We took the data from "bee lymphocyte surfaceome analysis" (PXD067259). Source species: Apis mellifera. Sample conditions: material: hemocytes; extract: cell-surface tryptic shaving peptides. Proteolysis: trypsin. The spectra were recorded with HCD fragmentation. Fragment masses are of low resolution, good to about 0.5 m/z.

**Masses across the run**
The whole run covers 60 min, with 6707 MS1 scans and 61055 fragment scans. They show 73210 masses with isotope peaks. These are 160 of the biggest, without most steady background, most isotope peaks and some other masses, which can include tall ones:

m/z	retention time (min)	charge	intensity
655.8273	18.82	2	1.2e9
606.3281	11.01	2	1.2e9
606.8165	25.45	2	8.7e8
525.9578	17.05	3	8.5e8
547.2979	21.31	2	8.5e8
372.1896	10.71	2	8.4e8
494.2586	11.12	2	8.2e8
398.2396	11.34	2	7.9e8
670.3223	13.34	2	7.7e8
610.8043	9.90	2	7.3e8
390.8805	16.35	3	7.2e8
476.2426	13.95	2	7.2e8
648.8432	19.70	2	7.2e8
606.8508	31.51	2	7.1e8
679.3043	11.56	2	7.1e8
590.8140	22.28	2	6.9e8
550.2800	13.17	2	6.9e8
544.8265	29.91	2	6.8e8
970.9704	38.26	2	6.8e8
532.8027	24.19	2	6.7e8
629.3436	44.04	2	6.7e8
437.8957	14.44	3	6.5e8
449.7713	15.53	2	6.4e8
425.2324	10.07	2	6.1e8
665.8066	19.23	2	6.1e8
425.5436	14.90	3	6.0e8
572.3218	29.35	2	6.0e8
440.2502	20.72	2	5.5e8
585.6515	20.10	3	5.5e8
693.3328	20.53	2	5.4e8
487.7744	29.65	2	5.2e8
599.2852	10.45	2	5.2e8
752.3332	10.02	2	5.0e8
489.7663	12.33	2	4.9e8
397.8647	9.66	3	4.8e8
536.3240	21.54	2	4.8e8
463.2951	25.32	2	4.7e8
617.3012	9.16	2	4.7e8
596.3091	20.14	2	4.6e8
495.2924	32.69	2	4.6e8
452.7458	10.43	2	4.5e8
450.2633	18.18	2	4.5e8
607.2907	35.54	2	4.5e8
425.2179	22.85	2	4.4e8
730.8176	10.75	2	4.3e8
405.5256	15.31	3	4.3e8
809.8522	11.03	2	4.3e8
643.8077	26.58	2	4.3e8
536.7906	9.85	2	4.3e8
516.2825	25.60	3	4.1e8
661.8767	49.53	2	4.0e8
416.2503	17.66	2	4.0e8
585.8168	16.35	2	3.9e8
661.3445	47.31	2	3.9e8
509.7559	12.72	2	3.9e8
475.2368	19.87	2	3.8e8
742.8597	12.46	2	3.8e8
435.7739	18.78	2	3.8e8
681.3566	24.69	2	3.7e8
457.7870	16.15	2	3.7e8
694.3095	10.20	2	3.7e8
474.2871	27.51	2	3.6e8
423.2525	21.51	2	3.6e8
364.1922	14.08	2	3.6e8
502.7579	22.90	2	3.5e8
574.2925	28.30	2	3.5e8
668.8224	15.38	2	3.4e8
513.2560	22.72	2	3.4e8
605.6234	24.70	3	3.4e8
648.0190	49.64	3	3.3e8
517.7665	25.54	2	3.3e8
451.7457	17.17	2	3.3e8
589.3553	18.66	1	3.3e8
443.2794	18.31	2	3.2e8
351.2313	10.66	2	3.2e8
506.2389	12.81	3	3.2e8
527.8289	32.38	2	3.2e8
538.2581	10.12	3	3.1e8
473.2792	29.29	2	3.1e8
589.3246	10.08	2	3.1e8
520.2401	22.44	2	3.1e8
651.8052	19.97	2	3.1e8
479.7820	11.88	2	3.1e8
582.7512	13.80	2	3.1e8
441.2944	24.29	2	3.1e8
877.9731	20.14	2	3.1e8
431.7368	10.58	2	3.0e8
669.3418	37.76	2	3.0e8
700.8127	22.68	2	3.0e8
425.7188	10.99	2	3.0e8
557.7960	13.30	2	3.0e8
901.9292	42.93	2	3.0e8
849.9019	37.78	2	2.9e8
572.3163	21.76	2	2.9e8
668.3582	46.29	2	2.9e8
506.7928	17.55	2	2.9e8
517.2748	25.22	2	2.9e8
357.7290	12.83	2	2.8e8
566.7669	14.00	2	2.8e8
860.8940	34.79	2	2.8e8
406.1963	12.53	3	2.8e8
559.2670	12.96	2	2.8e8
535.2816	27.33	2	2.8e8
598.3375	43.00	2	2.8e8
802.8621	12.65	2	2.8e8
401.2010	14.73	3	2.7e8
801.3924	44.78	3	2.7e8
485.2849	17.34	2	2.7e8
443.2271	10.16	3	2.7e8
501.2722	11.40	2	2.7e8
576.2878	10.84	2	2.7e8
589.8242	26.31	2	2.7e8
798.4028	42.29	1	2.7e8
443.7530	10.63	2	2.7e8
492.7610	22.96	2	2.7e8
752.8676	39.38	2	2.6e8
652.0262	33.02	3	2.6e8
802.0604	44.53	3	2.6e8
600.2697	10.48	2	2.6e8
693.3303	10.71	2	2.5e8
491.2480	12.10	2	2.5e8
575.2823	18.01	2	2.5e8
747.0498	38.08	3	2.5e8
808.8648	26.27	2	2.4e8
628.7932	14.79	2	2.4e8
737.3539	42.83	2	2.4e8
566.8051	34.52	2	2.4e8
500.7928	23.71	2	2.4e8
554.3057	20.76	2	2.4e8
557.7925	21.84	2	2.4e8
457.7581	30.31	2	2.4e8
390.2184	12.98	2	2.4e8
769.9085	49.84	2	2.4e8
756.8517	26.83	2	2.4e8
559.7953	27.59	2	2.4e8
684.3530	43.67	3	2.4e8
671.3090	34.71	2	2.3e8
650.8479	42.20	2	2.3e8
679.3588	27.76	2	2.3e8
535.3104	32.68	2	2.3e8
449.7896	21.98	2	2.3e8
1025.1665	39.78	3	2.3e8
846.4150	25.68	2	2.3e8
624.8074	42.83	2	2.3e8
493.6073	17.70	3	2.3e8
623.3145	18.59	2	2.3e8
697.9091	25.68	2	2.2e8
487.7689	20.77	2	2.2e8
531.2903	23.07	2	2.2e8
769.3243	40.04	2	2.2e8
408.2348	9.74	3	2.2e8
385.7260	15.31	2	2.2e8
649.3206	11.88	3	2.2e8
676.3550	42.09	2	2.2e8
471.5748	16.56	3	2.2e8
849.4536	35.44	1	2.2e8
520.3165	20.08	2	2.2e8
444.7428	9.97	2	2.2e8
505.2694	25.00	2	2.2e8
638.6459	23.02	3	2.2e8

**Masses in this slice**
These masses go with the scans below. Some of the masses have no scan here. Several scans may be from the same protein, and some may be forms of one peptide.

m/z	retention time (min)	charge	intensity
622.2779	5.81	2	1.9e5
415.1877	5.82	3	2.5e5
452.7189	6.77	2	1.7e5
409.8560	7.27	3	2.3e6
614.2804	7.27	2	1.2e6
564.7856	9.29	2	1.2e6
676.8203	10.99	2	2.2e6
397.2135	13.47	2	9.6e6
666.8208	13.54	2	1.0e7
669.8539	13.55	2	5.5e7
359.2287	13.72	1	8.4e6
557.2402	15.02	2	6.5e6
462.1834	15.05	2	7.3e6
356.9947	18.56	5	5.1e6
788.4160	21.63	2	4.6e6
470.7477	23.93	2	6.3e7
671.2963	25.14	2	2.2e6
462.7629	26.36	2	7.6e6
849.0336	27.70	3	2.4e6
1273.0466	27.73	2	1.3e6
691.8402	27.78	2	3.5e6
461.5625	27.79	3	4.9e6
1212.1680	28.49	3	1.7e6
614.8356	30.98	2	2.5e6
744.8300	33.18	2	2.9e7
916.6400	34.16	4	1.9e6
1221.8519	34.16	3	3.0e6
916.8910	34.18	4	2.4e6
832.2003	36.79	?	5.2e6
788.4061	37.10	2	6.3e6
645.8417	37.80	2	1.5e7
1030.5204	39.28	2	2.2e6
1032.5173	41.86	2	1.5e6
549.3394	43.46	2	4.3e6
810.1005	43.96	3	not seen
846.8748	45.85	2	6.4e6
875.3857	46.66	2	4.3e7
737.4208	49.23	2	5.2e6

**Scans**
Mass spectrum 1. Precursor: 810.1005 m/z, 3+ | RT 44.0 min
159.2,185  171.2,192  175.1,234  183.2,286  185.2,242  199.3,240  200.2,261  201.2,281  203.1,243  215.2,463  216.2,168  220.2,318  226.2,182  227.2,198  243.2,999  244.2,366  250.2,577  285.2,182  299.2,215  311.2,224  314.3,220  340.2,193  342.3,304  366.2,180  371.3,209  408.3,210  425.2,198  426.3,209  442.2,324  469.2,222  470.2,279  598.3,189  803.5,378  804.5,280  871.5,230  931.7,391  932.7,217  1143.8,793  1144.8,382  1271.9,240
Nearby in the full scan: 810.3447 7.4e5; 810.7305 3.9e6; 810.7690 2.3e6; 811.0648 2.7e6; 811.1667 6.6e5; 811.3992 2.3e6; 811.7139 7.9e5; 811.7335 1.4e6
Annotation: 175.1 [y1], 215.2 [a2], 226.2 [b2-NH3], 243.2 [b2], 314.3 [a3], 342.3 [b3], 803.5 [y7], 931.7 [y8], 932.7 [y8 13C], 1143.8 [y10], 1144.8 [y10 13C], 1271.9 [y11]
Leading candidate: LEVAQFPESGVQPDKPATFLVR [highly likely]

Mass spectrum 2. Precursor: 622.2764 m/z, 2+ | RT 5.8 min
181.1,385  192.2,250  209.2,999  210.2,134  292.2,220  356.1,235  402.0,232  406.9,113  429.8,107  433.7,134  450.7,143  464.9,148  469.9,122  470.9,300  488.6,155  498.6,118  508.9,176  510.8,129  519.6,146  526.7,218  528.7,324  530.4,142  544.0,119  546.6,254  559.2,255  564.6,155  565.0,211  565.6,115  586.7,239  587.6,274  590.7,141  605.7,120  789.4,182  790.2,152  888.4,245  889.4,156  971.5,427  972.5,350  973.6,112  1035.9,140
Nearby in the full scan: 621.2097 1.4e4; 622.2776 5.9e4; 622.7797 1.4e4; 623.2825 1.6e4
Annotation: 181.1 [a2], 209.2 [b2], 356.1 [b3], 559.2 [y5], 586.7 [y10 2+], 789.4 [y7], 888.4 [y8], 889.4 [y8 13C]
Leading candidate: AHM(ox)VDDAQNAR [almost certain]

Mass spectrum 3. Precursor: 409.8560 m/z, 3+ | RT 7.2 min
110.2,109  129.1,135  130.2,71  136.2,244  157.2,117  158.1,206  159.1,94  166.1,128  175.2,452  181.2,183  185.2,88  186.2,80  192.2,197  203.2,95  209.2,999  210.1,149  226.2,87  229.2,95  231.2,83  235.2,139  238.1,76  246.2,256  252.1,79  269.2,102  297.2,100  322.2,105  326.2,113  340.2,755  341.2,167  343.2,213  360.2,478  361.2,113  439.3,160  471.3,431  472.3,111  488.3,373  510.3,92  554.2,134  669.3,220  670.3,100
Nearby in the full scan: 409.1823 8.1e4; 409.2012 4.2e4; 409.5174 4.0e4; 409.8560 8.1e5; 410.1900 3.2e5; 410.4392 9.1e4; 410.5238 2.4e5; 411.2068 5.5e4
Annotation: 110.2 [imm H], 157.2 [y1-H2O], 158.1 [y1-NH3], 175.2 [y1], 181.2 [a2], 209.2 [b2], 229.2 [y2-NH3], 246.2 [y2], 322.2 [b3-H2O], 326.2 [b6-H2O 2+], 340.2 [b3], 343.2 [y3-NH3], 360.2 [y3], 361.2 [y3 13C], 439.3 [b4], 471.3 [y4-NH3], 472.3 [y4-NH3 13C], 488.3 [y4], 510.3 [y9 2+], 554.2 [b5], 669.3 [b6], 670.3 [b6 13C]
Leading candidate: AHMVDDAQNAR [almost certain]

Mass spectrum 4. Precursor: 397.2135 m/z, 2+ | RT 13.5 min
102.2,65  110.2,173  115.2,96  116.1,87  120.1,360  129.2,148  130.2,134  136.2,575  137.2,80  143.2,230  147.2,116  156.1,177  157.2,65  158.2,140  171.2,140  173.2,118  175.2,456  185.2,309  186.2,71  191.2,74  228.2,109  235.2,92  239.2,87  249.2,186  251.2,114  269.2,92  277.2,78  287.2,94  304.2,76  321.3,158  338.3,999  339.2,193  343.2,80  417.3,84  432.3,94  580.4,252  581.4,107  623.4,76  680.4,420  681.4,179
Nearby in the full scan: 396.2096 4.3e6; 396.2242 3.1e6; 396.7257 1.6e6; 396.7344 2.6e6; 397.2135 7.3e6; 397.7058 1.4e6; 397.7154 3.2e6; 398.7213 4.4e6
Annotation: 136.2 [imm Y], 143.2 [a2], 158.2 [y1-NH3], 171.2 [b2], 175.2 [y1], 228.2 [b3], 321.3 [y2-NH3], 338.3 [y2], 623.4 [y5], 680.4 [y6], 681.4 [y6 13C]
Leading candidate: IGGLDYR [almost certain]

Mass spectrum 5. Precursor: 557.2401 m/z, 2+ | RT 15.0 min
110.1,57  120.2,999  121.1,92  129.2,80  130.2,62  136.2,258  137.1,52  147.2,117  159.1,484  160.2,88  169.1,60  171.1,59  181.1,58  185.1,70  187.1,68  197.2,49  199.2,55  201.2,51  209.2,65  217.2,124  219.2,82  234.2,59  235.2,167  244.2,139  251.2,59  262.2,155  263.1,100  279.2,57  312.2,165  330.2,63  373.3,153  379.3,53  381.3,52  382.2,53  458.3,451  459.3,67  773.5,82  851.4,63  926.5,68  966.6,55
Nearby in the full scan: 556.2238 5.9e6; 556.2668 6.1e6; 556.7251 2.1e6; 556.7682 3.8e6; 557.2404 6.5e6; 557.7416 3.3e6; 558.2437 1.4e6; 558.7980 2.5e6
Annotation: 129.2 [y1-H2O], 136.2 [imm Y], 147.2 [y1], 235.2 [a2], 244.2 [y2-H2O], 262.2 [y2], 263.1 [b2], 458.3 [y4], 459.3 [y4 13C], 851.4 [y7]
Leading candidate: FDDYDPVDK [almost certain]

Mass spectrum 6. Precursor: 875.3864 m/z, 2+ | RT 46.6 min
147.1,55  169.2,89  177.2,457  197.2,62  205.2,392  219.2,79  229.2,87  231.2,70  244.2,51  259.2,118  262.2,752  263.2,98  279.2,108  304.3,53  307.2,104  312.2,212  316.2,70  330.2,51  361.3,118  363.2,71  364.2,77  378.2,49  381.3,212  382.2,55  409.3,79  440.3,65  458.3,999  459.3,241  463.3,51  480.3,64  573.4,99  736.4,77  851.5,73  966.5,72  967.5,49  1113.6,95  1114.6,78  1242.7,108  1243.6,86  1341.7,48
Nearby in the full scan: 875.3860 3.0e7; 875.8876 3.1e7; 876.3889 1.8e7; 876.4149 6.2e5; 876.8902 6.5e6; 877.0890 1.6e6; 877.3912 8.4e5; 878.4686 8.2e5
Relative to scan 5, the neutral mass is about 636.29 Da heavier. Recurring here: that scan's y1, y4 and y7.
Annotation: 147.1 [y1], 177.2 [a2], 205.2 [b2], 262.2 [y2 or b3], 361.3 [y3], 381.3 [a4], 409.3 [b4], 440.3 [y4-H2O], 458.3 [y4], 459.3 [y4 13C], 480.3 [a5], 573.4 [y5], 736.4 [y6], 851.5 [y7], 966.5 [y8], 967.5 [y8 13C], 1113.6 [y9], 1114.6 [y9 13C], 1242.7 [y10], 1243.6 [y10 13C], 1341.7 [y11]
Leading candidate: GFGFVEFDDYDPVDK [almost certain]

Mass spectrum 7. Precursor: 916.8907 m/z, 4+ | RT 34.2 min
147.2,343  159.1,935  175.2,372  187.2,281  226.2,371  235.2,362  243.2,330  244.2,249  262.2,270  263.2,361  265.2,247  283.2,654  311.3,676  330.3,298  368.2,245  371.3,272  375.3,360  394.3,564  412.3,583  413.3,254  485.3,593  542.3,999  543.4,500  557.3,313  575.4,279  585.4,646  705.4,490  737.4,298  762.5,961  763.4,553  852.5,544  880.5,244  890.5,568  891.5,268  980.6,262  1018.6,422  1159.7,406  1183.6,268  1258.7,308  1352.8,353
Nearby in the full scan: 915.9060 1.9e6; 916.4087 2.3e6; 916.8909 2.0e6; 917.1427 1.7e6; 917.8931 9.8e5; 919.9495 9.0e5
Annotation: 159.1 [imm W], 175.2 [y1], 243.2 [y5 2+], 330.3 [a4], 371.3 [y3], 485.3 [y5], 542.3 [y6], 705.4 [y7], 762.5 [y8], 763.4 [y8 13C], 890.5 [y9], 891.5 [y9 13C], 1018.6 [y10], 1352.8 [y14]
Leading candidate: GGGWGGQGGQGGYNSGGNWSNDNFGGGYQQGYGGGPVR as its M+1 isotope [about even]

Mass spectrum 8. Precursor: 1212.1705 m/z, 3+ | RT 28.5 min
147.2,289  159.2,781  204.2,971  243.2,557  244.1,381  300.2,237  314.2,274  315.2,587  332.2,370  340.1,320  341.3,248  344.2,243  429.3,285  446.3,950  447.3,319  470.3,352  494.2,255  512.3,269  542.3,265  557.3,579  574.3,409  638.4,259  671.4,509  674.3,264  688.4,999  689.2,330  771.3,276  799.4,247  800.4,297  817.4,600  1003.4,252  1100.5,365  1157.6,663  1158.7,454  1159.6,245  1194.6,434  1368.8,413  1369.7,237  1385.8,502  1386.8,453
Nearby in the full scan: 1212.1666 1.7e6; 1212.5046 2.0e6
Annotation: 147.2 [y1], 159.2 [imm W], 204.2 [y2], 314.2 [y3-H2O], 315.2 [y3-NH3], 332.2 [y3], 429.3 [y4-NH3], 446.3 [y4], 447.3 [y4 13C], 574.3 [y5], 671.4 [y6-NH3], 674.3 [b8], 688.4 [y6], 689.2 [y6 13C], 771.3 [b9-NH3], 799.4 [y7-H2O], 800.4 [y7-NH3], 817.4 [y7], 1003.4 [y8 or b23 2+], 1100.5 [y9], 1157.6 [y10], 1158.7 [y10 13C], 1385.8 [y13], 1386.8 [y13 13C]
Leading candidate: GSGGGGDWNNGGNQGGYGGGNQGGWGGNGPWENQNQGK as its M+1 isotope [highly likely]

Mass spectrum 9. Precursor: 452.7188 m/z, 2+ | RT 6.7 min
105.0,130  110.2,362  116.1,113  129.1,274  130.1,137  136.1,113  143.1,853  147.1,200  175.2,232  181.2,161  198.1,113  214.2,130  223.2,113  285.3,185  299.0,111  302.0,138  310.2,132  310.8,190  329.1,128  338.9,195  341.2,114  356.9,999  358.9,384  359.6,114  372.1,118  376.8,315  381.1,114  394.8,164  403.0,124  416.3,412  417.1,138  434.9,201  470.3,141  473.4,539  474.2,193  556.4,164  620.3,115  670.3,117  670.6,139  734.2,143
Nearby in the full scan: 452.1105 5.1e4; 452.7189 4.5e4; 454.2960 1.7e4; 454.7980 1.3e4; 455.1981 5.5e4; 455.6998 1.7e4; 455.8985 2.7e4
Annotation: 143.1 [a2], 175.2 [y1], 214.2 [y2-H2O], 285.3 [b3], 310.8 [y6 2+], 358.9 [y7-H2O 2+], 416.3 [y4], 417.1 [y4 13C], 473.4 [y5], 474.2 [y5 13C], 620.3 [y6]
Leading candidate: GINM(ox)GPSGR [almost certain]

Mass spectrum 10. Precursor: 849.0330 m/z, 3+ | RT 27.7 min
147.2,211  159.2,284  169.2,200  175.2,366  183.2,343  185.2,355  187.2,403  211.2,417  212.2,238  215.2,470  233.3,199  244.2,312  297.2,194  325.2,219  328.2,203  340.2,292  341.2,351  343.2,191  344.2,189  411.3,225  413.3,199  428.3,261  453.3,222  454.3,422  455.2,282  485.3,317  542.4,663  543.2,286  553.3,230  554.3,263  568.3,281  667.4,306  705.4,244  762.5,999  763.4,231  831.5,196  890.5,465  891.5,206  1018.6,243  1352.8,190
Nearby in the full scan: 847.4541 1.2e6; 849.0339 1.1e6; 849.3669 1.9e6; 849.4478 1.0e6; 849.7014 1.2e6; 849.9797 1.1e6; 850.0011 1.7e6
Annotation: 159.2 [imm W], 175.2 [y1], 411.3 [y4-NH3], 413.3 [b5-NH3], 428.3 [y4], 485.3 [y5], 542.4 [y6], 543.2 [y6 13C], 705.4 [y7], 762.5 [y8], 763.4 [y8 13C], 890.5 [y9], 891.5 [y9 13C], 1018.6 [y10], 1352.8 [y14]
Leading candidate: NSGGNWSNDNFGGGYQQGYGGGPVR [highly likely]

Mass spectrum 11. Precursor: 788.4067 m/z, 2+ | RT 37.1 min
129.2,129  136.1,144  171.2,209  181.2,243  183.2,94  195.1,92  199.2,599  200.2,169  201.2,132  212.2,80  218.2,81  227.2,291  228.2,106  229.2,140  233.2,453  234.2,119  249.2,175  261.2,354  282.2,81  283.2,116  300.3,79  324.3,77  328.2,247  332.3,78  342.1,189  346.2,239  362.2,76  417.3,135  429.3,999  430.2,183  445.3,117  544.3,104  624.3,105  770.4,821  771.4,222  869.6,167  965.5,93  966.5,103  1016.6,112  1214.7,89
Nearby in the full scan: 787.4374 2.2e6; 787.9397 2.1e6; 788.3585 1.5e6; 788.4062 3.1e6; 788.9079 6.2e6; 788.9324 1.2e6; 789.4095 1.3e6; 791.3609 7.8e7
Annotation: 129.2 [y1-H2O], 218.2 [y2], 233.2 [a2], 261.2 [b2], 332.3 [y3], 362.2 [b3], 429.3 [y4], 430.2 [y4 13C], 544.3 [y5], 770.4 [y7], 771.4 [y7 13C], 869.6 [y8], 1016.6 [y9], 1214.7 [y11]
Leading candidate: LFTPTFVPEDPNAK [almost certain]

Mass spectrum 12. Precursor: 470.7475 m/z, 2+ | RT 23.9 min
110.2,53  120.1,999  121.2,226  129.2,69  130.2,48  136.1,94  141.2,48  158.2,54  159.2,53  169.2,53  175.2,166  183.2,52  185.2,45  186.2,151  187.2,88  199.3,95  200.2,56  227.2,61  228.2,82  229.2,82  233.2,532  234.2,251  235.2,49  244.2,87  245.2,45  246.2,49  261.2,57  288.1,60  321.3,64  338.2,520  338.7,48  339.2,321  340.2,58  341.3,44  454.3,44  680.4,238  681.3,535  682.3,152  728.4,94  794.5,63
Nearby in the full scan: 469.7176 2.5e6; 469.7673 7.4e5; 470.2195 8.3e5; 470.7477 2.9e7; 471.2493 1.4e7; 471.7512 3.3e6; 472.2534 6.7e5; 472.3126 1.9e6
Annotation: 136.1 [imm Y], 158.2 [y1-NH3], 175.2 [y1], 233.2 [a2], 244.2 [b2-NH3], 261.2 [b2], 321.3 [y2-NH3], 338.2 [y2], 680.4 [y6]
Leading candidate: FIGGLDYR [about even]

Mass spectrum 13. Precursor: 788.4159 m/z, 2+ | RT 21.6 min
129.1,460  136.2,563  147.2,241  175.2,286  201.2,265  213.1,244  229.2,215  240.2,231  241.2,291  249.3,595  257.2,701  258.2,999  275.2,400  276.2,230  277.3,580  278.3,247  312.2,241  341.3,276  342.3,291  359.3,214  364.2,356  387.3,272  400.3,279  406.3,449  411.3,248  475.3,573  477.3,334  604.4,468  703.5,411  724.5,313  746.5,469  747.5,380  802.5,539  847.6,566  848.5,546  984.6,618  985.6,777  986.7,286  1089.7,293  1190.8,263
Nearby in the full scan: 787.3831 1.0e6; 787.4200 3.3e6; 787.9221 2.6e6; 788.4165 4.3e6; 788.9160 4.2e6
Annotation: 129.1 [b2], 147.2 [y1], 229.2 [a3], 240.2 [b3-NH3], 257.2 [b3], 258.2 [y2-NH3], 275.2 [y2], 475.3 [y4], 604.4 [y5], 703.5 [y6], 724.5 [y13 2+], 802.5 [y7], 1089.7 [y10], 1190.8 [y11]
Leading candidate: GAQETSSIVVETVQK [almost certain]

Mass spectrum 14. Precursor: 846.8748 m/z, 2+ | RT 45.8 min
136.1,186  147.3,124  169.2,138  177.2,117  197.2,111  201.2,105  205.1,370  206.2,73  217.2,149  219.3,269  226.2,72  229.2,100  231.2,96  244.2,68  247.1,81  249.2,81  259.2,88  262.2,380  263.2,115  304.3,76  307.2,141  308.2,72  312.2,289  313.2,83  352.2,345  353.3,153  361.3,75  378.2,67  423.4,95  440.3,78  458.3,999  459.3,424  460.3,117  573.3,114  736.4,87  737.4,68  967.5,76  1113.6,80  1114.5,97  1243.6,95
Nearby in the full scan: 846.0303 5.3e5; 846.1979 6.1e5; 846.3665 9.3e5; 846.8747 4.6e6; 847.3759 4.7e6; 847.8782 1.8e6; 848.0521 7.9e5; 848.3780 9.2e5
Compared with scan 6, the neutral mass is about 57.02 Da lighter. The peaks in common include scan 6's y1, y3, y4, y5, y6 and y9. Shifted by that mass: that scan's b4 to 352.2 (b3 here).
Annotation: 136.1 [imm Y], 147.3 [y1], 177.2 [a2], 205.1 [b2], 244.2 [y2-H2O], 262.2 [y2], 352.2 [b3], 361.3 [y3], 423.4 [a4], 440.3 [y4-H2O], 458.3 [y4], 459.3 [y4 13C], 573.3 [y5], 736.4 [y6], 1113.6 [y9]
Leading candidate: FGFVEFDDYDPVDK [almost certain]

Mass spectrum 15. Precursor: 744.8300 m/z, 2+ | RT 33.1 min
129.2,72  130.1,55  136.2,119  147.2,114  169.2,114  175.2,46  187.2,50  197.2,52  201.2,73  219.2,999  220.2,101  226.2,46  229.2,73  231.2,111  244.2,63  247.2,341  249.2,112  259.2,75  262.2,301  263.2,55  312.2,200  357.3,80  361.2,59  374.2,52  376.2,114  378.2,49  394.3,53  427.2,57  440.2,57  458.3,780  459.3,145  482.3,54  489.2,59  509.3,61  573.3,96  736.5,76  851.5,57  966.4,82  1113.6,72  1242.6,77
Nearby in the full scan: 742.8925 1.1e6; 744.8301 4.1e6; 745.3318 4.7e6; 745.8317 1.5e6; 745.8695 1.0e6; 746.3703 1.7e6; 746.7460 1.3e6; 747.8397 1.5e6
Compared with scan 14, this peptide measures about 204.09 Da lighter. Recurring here: scan 14's y1, y2, y3, y4, y5 and y9.
Annotation: 129.2 [y1-H2O], 136.2 [imm Y], 147.2 [y1], 219.2 [a2], 229.2 [b2-H2O], 244.2 [y2-H2O], 247.2 [b2], 262.2 [y2], 361.2 [y3], 376.2 [b3], 458.3 [y4], 459.3 [y4 13C], 573.3 [y5], 851.5 [y7], 966.4 [y8], 1113.6 [y9], 1242.6 [y10]
Leading candidate: FVEFDDYDPVDK [almost certain]

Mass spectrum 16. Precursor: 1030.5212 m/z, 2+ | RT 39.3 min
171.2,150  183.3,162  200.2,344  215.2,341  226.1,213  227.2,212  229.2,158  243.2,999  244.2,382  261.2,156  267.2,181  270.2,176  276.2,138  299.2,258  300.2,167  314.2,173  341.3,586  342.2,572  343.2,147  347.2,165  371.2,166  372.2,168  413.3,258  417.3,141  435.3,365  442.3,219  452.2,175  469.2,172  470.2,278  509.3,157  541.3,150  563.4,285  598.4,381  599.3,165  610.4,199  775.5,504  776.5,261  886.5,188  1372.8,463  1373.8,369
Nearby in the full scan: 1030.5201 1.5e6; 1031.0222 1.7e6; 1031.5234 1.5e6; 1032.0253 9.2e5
Compared with scan 1, this peptide measures about 368.25 Da lighter. Shared peaks include that scan's b2. Shifted by that mass: that scan's y7 to 435.3 (y4 here), y8 to 563.4 (y5 here), y10 to 775.5 (y7 here).
Annotation: 215.2 [a2], 226.1 [b2-NH3], 243.2 [b2], 267.2 [y2], 314.2 [a3], 413.3 [b4], 417.3 [y4-H2O], 435.3 [y4], 541.3 [b5], 563.4 [y5], 775.5 [y7], 776.5 [y7 13C], 886.5 [a8 or y8-NH3], 1372.8 [y13], 1373.8 [y13 13C]
Leading candidate: LEVAQFPESGVQPDKPATF [almost certain]

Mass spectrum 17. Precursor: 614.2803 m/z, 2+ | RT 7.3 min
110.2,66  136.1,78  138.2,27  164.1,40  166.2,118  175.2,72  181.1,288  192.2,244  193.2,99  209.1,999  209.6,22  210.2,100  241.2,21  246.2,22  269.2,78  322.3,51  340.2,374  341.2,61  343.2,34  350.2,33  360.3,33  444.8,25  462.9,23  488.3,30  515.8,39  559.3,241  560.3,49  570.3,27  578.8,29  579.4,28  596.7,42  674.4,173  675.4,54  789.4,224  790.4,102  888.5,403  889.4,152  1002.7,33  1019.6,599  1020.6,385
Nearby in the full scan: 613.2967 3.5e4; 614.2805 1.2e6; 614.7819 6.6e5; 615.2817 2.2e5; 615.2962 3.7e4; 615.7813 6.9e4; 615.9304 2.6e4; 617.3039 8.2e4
The same neutral mass as scan 3, at another charge and at about the same time. Recurring here: that scan's b2, b3, y1, y2, y3 and y4.
Annotation: 110.2 [imm H], 175.2 [y1], 181.1 [a2], 209.1 [b2], 246.2 [y2], 322.3 [b3-H2O], 340.2 [b3], 343.2 [y3-NH3], 360.3 [y3], 444.8 [y8 2+], 488.3 [y4], 559.3 [y5], 560.3 [y5 13C], 578.8 [y10 2+], 674.4 [y6], 675.4 [y6 13C], 789.4 [y7], 790.4 [y7 13C], 888.5 [y8], 889.4 [y8 13C], 1019.6 [y9], 1020.6 [y9 13C]
Leading candidate: AHMVDDAQNAR [almost certain]

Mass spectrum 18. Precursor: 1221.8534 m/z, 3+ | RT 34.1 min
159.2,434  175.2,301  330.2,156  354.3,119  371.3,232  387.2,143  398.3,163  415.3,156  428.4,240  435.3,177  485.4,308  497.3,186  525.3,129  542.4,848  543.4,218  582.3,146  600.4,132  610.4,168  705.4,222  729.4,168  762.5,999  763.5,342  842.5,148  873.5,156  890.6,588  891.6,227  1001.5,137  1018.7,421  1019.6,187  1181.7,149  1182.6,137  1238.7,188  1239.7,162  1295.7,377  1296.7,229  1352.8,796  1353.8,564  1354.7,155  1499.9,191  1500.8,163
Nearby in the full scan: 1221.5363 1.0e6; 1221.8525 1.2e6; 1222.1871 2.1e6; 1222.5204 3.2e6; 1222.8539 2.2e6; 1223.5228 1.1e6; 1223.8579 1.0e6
Relative to scan 10, the neutral mass is about 1118.46 Da heavier. Shared peaks include that scan's y4, y5, y6, y7, y8, y9, y10 and y14.
Annotation: 159.2 [imm W], 175.2 [y1], 330.2 [a4], 354.3 [y3-NH3], 371.3 [y3], 387.2 [a5], 415.3 [b5], 428.4 [y4], 485.4 [y5], 525.3 [y6-NH3], 542.4 [y6], 543.4 [y6 13C], 582.3 [b7-H2O], 600.4 [b7], 705.4 [y7], 762.5 [y8], 763.5 [y8 13C], 842.5 [b10], 873.5 [y9-NH3], 890.6 [y9], 891.6 [y9 13C], 1001.5 [y10-NH3], 1018.7 [y10], 1019.6 [y10 13C], 1181.7 [y11], 1182.6 [y11 13C], 1238.7 [y12], 1239.7 [y12 13C], 1295.7 [y13], 1296.7 [y13 13C], 1352.8 [y14], 1353.8 [y14 13C], 1499.9 [y15], 1500.8 [y15 13C]
Leading candidate: GGGWGGQGGQGGYNSGGNWSNDNFGGGYQQGYGGGPVR [highly likely]

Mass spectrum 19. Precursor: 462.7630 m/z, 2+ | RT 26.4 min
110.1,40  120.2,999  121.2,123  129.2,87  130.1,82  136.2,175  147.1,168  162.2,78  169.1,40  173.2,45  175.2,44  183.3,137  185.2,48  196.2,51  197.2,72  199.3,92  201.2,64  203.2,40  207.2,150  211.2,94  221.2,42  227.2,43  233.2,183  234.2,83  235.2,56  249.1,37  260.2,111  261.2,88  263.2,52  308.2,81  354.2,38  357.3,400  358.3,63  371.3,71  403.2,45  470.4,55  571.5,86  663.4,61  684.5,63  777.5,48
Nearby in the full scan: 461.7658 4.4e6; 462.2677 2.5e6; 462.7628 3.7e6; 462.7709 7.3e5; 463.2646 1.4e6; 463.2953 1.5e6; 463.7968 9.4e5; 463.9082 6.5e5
Annotation: 129.2 [y1-H2O], 136.2 [imm Y], 147.1 [y1], 207.2 [a2], 260.2 [y2], 357.3 [y3], 358.3 [y3 13C], 470.4 [y4], 777.5 [y7]
Leading candidate: FSGYIPIK [highly likely]

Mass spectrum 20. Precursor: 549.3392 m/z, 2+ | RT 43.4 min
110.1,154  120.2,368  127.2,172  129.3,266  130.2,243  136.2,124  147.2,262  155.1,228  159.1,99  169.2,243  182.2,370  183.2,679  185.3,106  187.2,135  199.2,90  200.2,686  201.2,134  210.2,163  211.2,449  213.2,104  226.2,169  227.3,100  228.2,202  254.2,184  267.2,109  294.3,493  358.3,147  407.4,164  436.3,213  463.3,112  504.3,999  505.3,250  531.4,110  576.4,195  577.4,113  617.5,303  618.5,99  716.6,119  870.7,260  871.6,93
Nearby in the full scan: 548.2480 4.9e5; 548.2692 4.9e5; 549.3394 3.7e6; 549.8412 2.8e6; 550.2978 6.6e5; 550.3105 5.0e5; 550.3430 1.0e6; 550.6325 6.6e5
Annotation: 120.2 [imm F], 129.3 [y1-H2O], 147.2 [y1], 200.2 [a2], 210.2 [b2-H2O], 211.2 [b2-NH3], 228.2 [b2], 267.2 [b3-H2O], 294.3 [y2], 407.4 [y3], 463.3 [b5-H2O], 504.3 [y4], 505.3 [y4 13C], 576.4 [b6-H2O], 617.5 [y5], 618.5 [y5 13C], 716.6 [y6], 870.7 [y8], 871.6 [y8 13C]
Leading candidate: QVGPVLPLFK [almost certain]

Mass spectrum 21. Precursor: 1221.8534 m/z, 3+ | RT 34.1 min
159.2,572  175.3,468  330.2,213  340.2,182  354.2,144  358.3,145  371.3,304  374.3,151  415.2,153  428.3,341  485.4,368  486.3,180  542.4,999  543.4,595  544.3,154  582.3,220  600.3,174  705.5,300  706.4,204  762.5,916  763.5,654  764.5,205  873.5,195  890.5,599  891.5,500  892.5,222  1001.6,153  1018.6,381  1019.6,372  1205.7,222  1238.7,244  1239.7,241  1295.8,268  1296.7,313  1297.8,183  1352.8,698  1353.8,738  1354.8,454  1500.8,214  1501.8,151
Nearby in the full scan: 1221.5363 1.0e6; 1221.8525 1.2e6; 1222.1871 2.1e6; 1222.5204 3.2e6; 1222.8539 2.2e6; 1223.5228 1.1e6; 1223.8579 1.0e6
The same precursor as scan 18 and at about the same time. Shared peaks include that scan's y6, y7, y8, y9, y10, y12, y13 and y14.
Annotation: 159.2 [imm W], 175.3 [y1], 330.2 [a4], 340.2 [b4-H2O], 354.2 [y3-NH3], 358.3 [b4], 371.3 [y3], 415.2 [b5], 428.3 [y4], 485.4 [y5], 542.4 [y6], 582.3 [b7-H2O], 600.3 [b7], 705.5 [y7], 762.5 [y8], 873.5 [y9-NH3], 890.5 [y9], 1001.6 [y10-NH3], 1018.6 [y10], 1238.7 [y12], 1295.8 [y13], 1352.8 [y14], 1353.8 [y14 13C]
Leading candidate: GGGWGGQGGQGGYNSGGNWSNDNFGGGYQQGYGGGPVR [highly likely]

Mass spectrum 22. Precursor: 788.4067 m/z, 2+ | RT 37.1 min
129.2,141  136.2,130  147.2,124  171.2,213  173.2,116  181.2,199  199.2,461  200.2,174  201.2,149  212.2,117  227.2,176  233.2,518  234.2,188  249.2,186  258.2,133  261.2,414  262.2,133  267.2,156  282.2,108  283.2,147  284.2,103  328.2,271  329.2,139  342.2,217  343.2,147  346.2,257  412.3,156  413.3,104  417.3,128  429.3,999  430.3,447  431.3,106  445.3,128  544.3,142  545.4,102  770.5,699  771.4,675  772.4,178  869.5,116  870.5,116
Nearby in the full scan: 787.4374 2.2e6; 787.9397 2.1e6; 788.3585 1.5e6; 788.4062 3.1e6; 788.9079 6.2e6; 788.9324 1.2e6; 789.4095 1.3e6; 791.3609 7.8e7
The same precursor as scan 11 and at about the same time. The peaks in common include that scan's b2, y4, y5, y7 and y8.
Annotation: 129.2 [y1-H2O], 147.2 [y1], 233.2 [a2], 261.2 [b2], 412.3 [y4-NH3], 429.3 [y4], 544.3 [y5], 770.5 [y7], 869.5 [y8]
Leading candidate: LFTPTFVPEDPNAK [highly likely]

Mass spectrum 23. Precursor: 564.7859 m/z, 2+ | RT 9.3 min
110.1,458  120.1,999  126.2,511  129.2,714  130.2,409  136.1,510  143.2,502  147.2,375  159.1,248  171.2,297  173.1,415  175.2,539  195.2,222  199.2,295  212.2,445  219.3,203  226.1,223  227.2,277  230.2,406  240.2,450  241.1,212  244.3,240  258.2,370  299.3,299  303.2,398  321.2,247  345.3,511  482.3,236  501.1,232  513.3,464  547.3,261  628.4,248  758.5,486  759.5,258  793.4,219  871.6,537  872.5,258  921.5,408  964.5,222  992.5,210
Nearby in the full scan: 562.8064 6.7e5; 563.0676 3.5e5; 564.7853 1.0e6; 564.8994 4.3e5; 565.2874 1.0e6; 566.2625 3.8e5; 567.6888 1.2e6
Annotation: 120.1 [y1], 230.2 [a2], 240.2 [b2-H2O], 258.2 [b2], 501.1 [y10 2+], 758.5 [y8], 759.5 [y8 13C], 793.4 [b7-NH3], 871.6 [y9], 872.5 [y9 13C], 992.5 [b10-NH3]
Leading candidate: QEIGRPEAGAT [highly likely]

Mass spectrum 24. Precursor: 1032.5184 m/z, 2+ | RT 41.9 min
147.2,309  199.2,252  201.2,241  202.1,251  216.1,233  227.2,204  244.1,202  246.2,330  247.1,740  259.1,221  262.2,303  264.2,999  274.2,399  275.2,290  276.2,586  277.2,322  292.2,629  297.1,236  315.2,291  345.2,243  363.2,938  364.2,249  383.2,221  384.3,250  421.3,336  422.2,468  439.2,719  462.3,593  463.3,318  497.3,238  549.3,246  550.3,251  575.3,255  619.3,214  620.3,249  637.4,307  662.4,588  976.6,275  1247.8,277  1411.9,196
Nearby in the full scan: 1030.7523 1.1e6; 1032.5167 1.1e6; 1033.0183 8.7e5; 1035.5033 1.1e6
Annotation: 147.2 [y1], 244.1 [y2-H2O], 262.2 [y2], 264.2 [a2], 274.2 [b2-H2O], 292.2 [b2], 345.2 [y3-H2O], 363.2 [y3], 364.2 [y3 13C], 421.3 [b3-H2O], 422.2 [b3-NH3], 439.2 [b3], 462.3 [y4], 549.3 [b4-H2O], 550.3 [b4-NH3], 575.3 [y5], 637.4 [b5-NH3], 662.4 [y6], 976.6 [y9], 1247.8 [y12]
Leading candidate: QYFQSYGTINSISIVTDK [almost certain]

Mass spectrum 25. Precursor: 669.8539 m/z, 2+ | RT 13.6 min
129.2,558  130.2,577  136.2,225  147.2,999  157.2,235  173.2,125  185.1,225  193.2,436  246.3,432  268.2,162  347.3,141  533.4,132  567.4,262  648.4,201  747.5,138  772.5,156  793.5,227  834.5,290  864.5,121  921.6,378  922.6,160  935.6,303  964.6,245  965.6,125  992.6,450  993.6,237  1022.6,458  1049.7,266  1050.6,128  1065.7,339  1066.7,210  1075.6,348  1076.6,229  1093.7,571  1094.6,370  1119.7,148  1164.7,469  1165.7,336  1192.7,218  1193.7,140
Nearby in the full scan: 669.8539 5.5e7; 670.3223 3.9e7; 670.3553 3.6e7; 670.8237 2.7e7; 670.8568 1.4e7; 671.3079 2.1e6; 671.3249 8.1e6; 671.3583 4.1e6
Annotation: 129.2 [y1-H2O], 130.2 [y1-NH3], 147.2 [y1], 246.3 [y2], 347.3 [y3], 567.4 [b5], 772.5 [y8], 793.5 [b7], 864.5 [b8], 921.6 [b9], 922.6 [b9 13C], 964.6 [a10], 992.6 [b10], 993.6 [b10 13C], 1075.6 [b11-H2O], 1093.7 [b11], 1094.6 [b11 13C], 1192.7 [b12], 1193.7 [b12 13C]
Leading candidate: (pyro)-QEIGRPEAGATVK [almost certain]

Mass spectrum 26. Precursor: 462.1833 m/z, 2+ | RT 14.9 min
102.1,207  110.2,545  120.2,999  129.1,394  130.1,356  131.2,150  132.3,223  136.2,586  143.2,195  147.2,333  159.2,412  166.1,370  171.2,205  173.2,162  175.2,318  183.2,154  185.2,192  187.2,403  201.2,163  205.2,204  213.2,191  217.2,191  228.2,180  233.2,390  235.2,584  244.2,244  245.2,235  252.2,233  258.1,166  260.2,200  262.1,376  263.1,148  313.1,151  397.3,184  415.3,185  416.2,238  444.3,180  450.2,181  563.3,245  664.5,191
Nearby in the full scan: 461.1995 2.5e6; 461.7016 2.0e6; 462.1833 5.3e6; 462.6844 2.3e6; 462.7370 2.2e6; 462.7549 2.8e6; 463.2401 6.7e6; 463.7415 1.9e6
Annotation: no ion series assigned
Leading candidate: not identified

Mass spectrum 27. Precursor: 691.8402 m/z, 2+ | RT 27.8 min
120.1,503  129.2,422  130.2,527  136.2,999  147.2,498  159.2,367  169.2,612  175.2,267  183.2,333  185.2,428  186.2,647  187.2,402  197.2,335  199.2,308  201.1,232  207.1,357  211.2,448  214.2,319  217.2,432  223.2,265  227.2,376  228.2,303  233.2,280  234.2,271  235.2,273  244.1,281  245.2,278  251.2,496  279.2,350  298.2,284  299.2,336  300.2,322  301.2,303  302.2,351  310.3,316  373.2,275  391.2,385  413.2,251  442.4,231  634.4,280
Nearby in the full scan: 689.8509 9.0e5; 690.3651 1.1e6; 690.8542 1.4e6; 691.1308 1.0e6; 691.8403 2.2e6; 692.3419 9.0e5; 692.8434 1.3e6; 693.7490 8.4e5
Annotation: 120.1 [imm F], 129.2 [y1-H2O], 147.2 [y1], 251.2 [a2], 279.2 [b2], 373.2 [y3-H2O], 391.2 [y3], 634.4 [y6]
Leading candidate: YDGYHIVGSPFK [highly likely]

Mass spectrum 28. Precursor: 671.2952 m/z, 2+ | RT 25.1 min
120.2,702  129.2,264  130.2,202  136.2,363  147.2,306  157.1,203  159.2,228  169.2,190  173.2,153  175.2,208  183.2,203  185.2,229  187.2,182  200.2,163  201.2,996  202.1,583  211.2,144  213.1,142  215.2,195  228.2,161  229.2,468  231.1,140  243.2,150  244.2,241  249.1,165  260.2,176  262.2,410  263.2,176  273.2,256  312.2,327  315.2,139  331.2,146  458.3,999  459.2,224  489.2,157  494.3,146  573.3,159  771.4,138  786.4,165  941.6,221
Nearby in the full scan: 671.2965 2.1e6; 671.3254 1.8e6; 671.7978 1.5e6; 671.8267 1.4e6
Compared with scan 15, this peptide measures about 147.07 Da lighter. Shared peaks include scan 15's y1, y2, y4 and y5. Shifted by that mass: scan 15's b3 to 229.2 (b2 here).
Annotation: 120.2 [imm F], 129.2 [y1-H2O], 136.2 [imm Y], 147.2 [y1], 201.2 [a2], 211.2 [b2-H2O], 229.2 [b2], 244.2 [y2-H2O], 262.2 [y2], 458.3 [y4], 459.2 [y4 13C], 573.3 [y5]
Leading candidate: VEFDDYDPVDK [almost certain]

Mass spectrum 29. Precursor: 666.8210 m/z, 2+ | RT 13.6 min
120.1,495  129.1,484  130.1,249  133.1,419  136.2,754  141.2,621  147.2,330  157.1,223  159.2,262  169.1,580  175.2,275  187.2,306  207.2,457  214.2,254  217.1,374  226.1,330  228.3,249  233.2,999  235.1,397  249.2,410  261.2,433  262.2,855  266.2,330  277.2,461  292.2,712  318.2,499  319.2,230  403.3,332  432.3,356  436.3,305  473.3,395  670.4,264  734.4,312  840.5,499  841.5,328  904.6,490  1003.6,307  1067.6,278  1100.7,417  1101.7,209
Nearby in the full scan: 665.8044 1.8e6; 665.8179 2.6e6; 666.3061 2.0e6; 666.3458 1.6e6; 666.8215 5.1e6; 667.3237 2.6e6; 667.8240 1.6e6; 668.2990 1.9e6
Annotation: 136.2 [imm Y], 141.2 [a2], 157.1 [y1-H2O], 169.1 [b2], 175.2 [y1], 214.2 [y2-H2O], 266.2 [b3], 473.3 [y5], 734.4 [y7], 904.6 [y9], 1067.6 [y10]
Leading candidate: PAPYGINM(ox)GPSGR [almost certain]

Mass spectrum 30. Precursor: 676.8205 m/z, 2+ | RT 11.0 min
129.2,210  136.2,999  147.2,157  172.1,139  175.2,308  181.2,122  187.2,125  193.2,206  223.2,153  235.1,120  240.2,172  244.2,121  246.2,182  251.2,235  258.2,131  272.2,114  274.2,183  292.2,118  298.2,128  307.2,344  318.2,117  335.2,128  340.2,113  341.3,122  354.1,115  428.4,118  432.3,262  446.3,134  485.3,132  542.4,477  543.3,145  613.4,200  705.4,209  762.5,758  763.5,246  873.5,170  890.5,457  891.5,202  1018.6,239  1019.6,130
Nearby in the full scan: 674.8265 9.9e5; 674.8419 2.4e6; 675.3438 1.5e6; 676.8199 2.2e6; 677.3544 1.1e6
Against scan 10, the neutral mass is about 1192.45 Da lighter. The peaks in common include that scan's y1, y4, y5, y6, y7, y8, y9 and y10.
Annotation: 136.2 [imm Y], 172.1 [b3], 175.2 [y1], 274.2 [y2], 307.2 [a4], 335.2 [b4], 428.4 [y4], 446.3 [b5-NH3], 485.3 [y5], 542.4 [y6], 543.3 [y6 13C], 705.4 [y7], 762.5 [y8], 763.5 [y8 13C], 890.5 [y9], 891.5 [y9 13C], 1018.6 [y10], 1019.6 [y10 13C]
Leading candidate: GGGYQQGYGGGPVR [almost certain]

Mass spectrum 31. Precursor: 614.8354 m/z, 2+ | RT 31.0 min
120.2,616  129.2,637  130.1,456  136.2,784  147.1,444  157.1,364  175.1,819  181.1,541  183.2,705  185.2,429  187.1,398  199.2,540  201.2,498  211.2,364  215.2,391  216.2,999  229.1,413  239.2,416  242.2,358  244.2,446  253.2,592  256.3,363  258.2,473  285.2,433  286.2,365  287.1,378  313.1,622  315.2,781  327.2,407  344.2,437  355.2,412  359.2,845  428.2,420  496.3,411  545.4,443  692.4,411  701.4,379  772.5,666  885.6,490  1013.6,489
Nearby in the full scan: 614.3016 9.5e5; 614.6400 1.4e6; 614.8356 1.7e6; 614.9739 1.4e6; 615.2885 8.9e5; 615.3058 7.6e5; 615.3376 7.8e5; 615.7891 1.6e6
Annotation: 157.1 [y1-H2O], 175.1 [y1], 216.2 [b2], 344.2 [b3], 359.2 [y3], 545.4 [y5], 772.5 [y7], 885.6 [y8], 1013.6 [y9]
Leading candidate: SQQLNLADALR [almost certain]

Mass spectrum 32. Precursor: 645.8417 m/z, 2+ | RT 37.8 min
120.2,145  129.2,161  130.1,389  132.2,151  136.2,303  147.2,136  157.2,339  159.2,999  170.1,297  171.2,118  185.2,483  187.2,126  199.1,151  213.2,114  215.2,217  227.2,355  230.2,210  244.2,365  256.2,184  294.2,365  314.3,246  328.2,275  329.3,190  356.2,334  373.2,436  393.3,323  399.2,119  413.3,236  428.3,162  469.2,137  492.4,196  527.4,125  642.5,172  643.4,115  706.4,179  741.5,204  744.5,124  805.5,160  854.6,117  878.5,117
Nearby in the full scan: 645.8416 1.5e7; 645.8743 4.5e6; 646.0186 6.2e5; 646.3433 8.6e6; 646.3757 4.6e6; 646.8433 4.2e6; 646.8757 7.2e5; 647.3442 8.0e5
Annotation: 129.2 [y1-H2O], 130.1 [y1-NH3], 147.2 [y1], 244.2 [b2], 294.2 [y2], 373.2 [b3], 393.3 [y3], 492.4 [y4], 706.4 [y6], 805.5 [y7]
Leading candidate: WGEIVDVVVM(ox)K [almost certain]

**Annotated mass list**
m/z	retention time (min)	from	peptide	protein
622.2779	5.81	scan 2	AHM(ox)VDDAQNAR	Heterogeneous nuclear ribonucleoprotein A1, A2/B1 homolog isoform X1 (A0A7M7GPH2)
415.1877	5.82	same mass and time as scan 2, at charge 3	AHM(ox)VDDAQNAR	Heterogeneous nuclear ribonucleoprotein A1, A2/B1 homolog isoform X1 (A0A7M7GPH2)
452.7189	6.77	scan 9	GINM(ox)GPSGR	Heterogeneous nuclear ribonucleoprotein A1, A2/B1 homolog isoform X1 (A0A7M7GPH2)
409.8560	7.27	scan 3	AHMVDDAQNAR	Heterogeneous nuclear ribonucleoprotein A1, A2/B1 homolog isoform X1 (A0A7M7GPH2)
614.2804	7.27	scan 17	AHMVDDAQNAR	Heterogeneous nuclear ribonucleoprotein A1, A2/B1 homolog isoform X1 (A0A7M7GPH2)
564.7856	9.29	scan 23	QEIGRPEAGAT	Heterogeneous nuclear ribonucleoprotein A1, A2/B1 homolog isoform X1 (A0A7M7GPH2)
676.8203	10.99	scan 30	GGGYQQGYGGGPVR	Heterogeneous nuclear ribonucleoprotein A1, A2/B1 homolog isoform X1 (A0A7M7GPH2)
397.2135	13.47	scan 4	IGGLDYR	Heterogeneous nuclear ribonucleoprotein A1, A2/B1 homolog isoform X1 (A0A7M7GPH2)
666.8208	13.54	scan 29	PAPYGINM(ox)GPSGR	Heterogeneous nuclear ribonucleoprotein A1, A2/B1 homolog isoform X1 (A0A7M7GPH2)
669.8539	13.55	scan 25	(pyro)-QEIGRPEAGATVK	Heterogeneous nuclear ribonucleoprotein A1, A2/B1 homolog isoform X1 (A0A7M7GPH2)
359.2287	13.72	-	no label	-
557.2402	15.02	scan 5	FDDYDPVDK	Heterogeneous nuclear ribonucleoprotein A1, A2/B1 homolog isoform X1 (A0A7M7GPH2)
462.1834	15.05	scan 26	no label	-
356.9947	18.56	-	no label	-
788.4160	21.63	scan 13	GAQETSSIVVETVQK	Filamin-like isoform X1 (A0A7M7L0I8)
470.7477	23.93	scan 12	FIGGLDYR (only a guess)	Heterogeneous nuclear ribonucleoprotein A1, A2/B1 homolog isoform X1 (A0A7M7GPH2), if the peptide is right
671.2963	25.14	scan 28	VEFDDYDPVDK	Heterogeneous nuclear ribonucleoprotein A1, A2/B1 homolog isoform X1 (A0A7M7GPH2)
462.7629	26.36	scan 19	FSGYIPIK	Large ribosomal subunit protein mL62 (A0A7M7R6B6)
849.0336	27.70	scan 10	NSGGNWSNDNFGGGYQQGYGGGPVR	Heterogeneous nuclear ribonucleoprotein A1, A2/B1 homolog isoform X1 (A0A7M7GPH2)
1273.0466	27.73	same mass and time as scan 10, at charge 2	NSGGNWSNDNFGGGYQQGYGGGPVR	Heterogeneous nuclear ribonucleoprotein A1, A2/B1 homolog isoform X1 (A0A7M7GPH2)
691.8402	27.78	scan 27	YDGYHIVGSPFK	Filamin-like isoform X1 (A0A7M7L0I8)
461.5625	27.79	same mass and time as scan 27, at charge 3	YDGYHIVGSPFK	Filamin-like isoform X1 (A0A7M7L0I8)
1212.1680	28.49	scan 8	GSGGGGDWNNGGNQGGYGGGNQGGWGGNGPWENQNQGK as its M+1 isotope	Heterogeneous nuclear ribonucleoprotein A1, A2/B1 homolog isoform X1 (A0A7M7GPH2)
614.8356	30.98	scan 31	SQQLNLADALR	Large ribosomal subunit protein mL62 (A0A7M7R6B6)
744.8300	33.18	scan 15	FVEFDDYDPVDK	Heterogeneous nuclear ribonucleoprotein A1, A2/B1 homolog isoform X1 (A0A7M7GPH2)
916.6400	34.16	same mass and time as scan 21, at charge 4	GGGWGGQGGQGGYNSGGNWSNDNFGGGYQQGYGGGPVR	Heterogeneous nuclear ribonucleoprotein A1, A2/B1 homolog isoform X1 (A0A7M7GPH2)
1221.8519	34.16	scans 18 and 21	GGGWGGQGGQGGYNSGGNWSNDNFGGGYQQGYGGGPVR	Heterogeneous nuclear ribonucleoprotein A1, A2/B1 homolog isoform X1 (A0A7M7GPH2)
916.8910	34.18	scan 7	GGGWGGQGGQGGYNSGGNWSNDNFGGGYQQGYGGGPVR as its M+1 isotope (uncertain)	Heterogeneous nuclear ribonucleoprotein A1, A2/B1 homolog isoform X1 (A0A7M7GPH2), if the peptide is right
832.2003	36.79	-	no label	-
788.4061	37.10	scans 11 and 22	LFTPTFVPEDPNAK	Large ribosomal subunit protein mL62 (A0A7M7R6B6)
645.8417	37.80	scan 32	WGEIVDVVVM(ox)K	Heterogeneous nuclear ribonucleoprotein A1, A2/B1 homolog isoform X1 (A0A7M7GPH2)
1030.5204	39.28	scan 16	LEVAQFPESGVQPDKPATF	Filamin-like isoform X1 (A0A7M7L0I8)
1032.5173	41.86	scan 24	QYFQSYGTINSISIVTDK	Heterogeneous nuclear ribonucleoprotein A1, A2/B1 homolog isoform X1 (A0A7M7GPH2)
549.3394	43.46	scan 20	QVGPVLPLFK	Filamin-like isoform X1 (A0A7M7L0I8)
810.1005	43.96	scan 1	LEVAQFPESGVQPDKPATFLVR	Filamin-like isoform X1 (A0A7M7L0I8)
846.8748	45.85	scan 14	FGFVEFDDYDPVDK	Heterogeneous nuclear ribonucleoprotein A1, A2/B1 homolog isoform X1 (A0A7M7GPH2)
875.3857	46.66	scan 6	GFGFVEFDDYDPVDK	Heterogeneous nuclear ribonucleoprotein A1, A2/B1 homolog isoform X1 (A0A7M7GPH2)
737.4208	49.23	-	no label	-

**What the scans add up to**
- Scans 1, 13, 16, 20 and 27: 5 peptides of Filamin-like isoform X1 (LOC409697, A0A7M7L0I8). These scans cover residues 2124-2145, 2288-2299, 2311-2325 and 2331-2340 of its 2432 residues.
- Scans 2, 3, 4, 5, 6, 8, 9, 10, 14, 15, 17, 18, 21, 23, 24, 25, 28, 29, 30 and 32: 17 peptides of Heterogeneous nuclear ribonucleoprotein A1, A2/B1 homolog isoform X1 (552027, A0A7M7GPH2). These scans cover residues 21-27, 40-50, 68-78, 96-108, 126-143, 150-164, 228-303 and 312-324 of its 380 residues. Scans 7 and 12 may belong here too.
- Scans 11, 19, 22 and 31: 3 peptides of Large ribosomal subunit protein mL62 (410376, A0A7M7R6B6). These scans cover residues 45-66 and 133-143 of its 198 residues.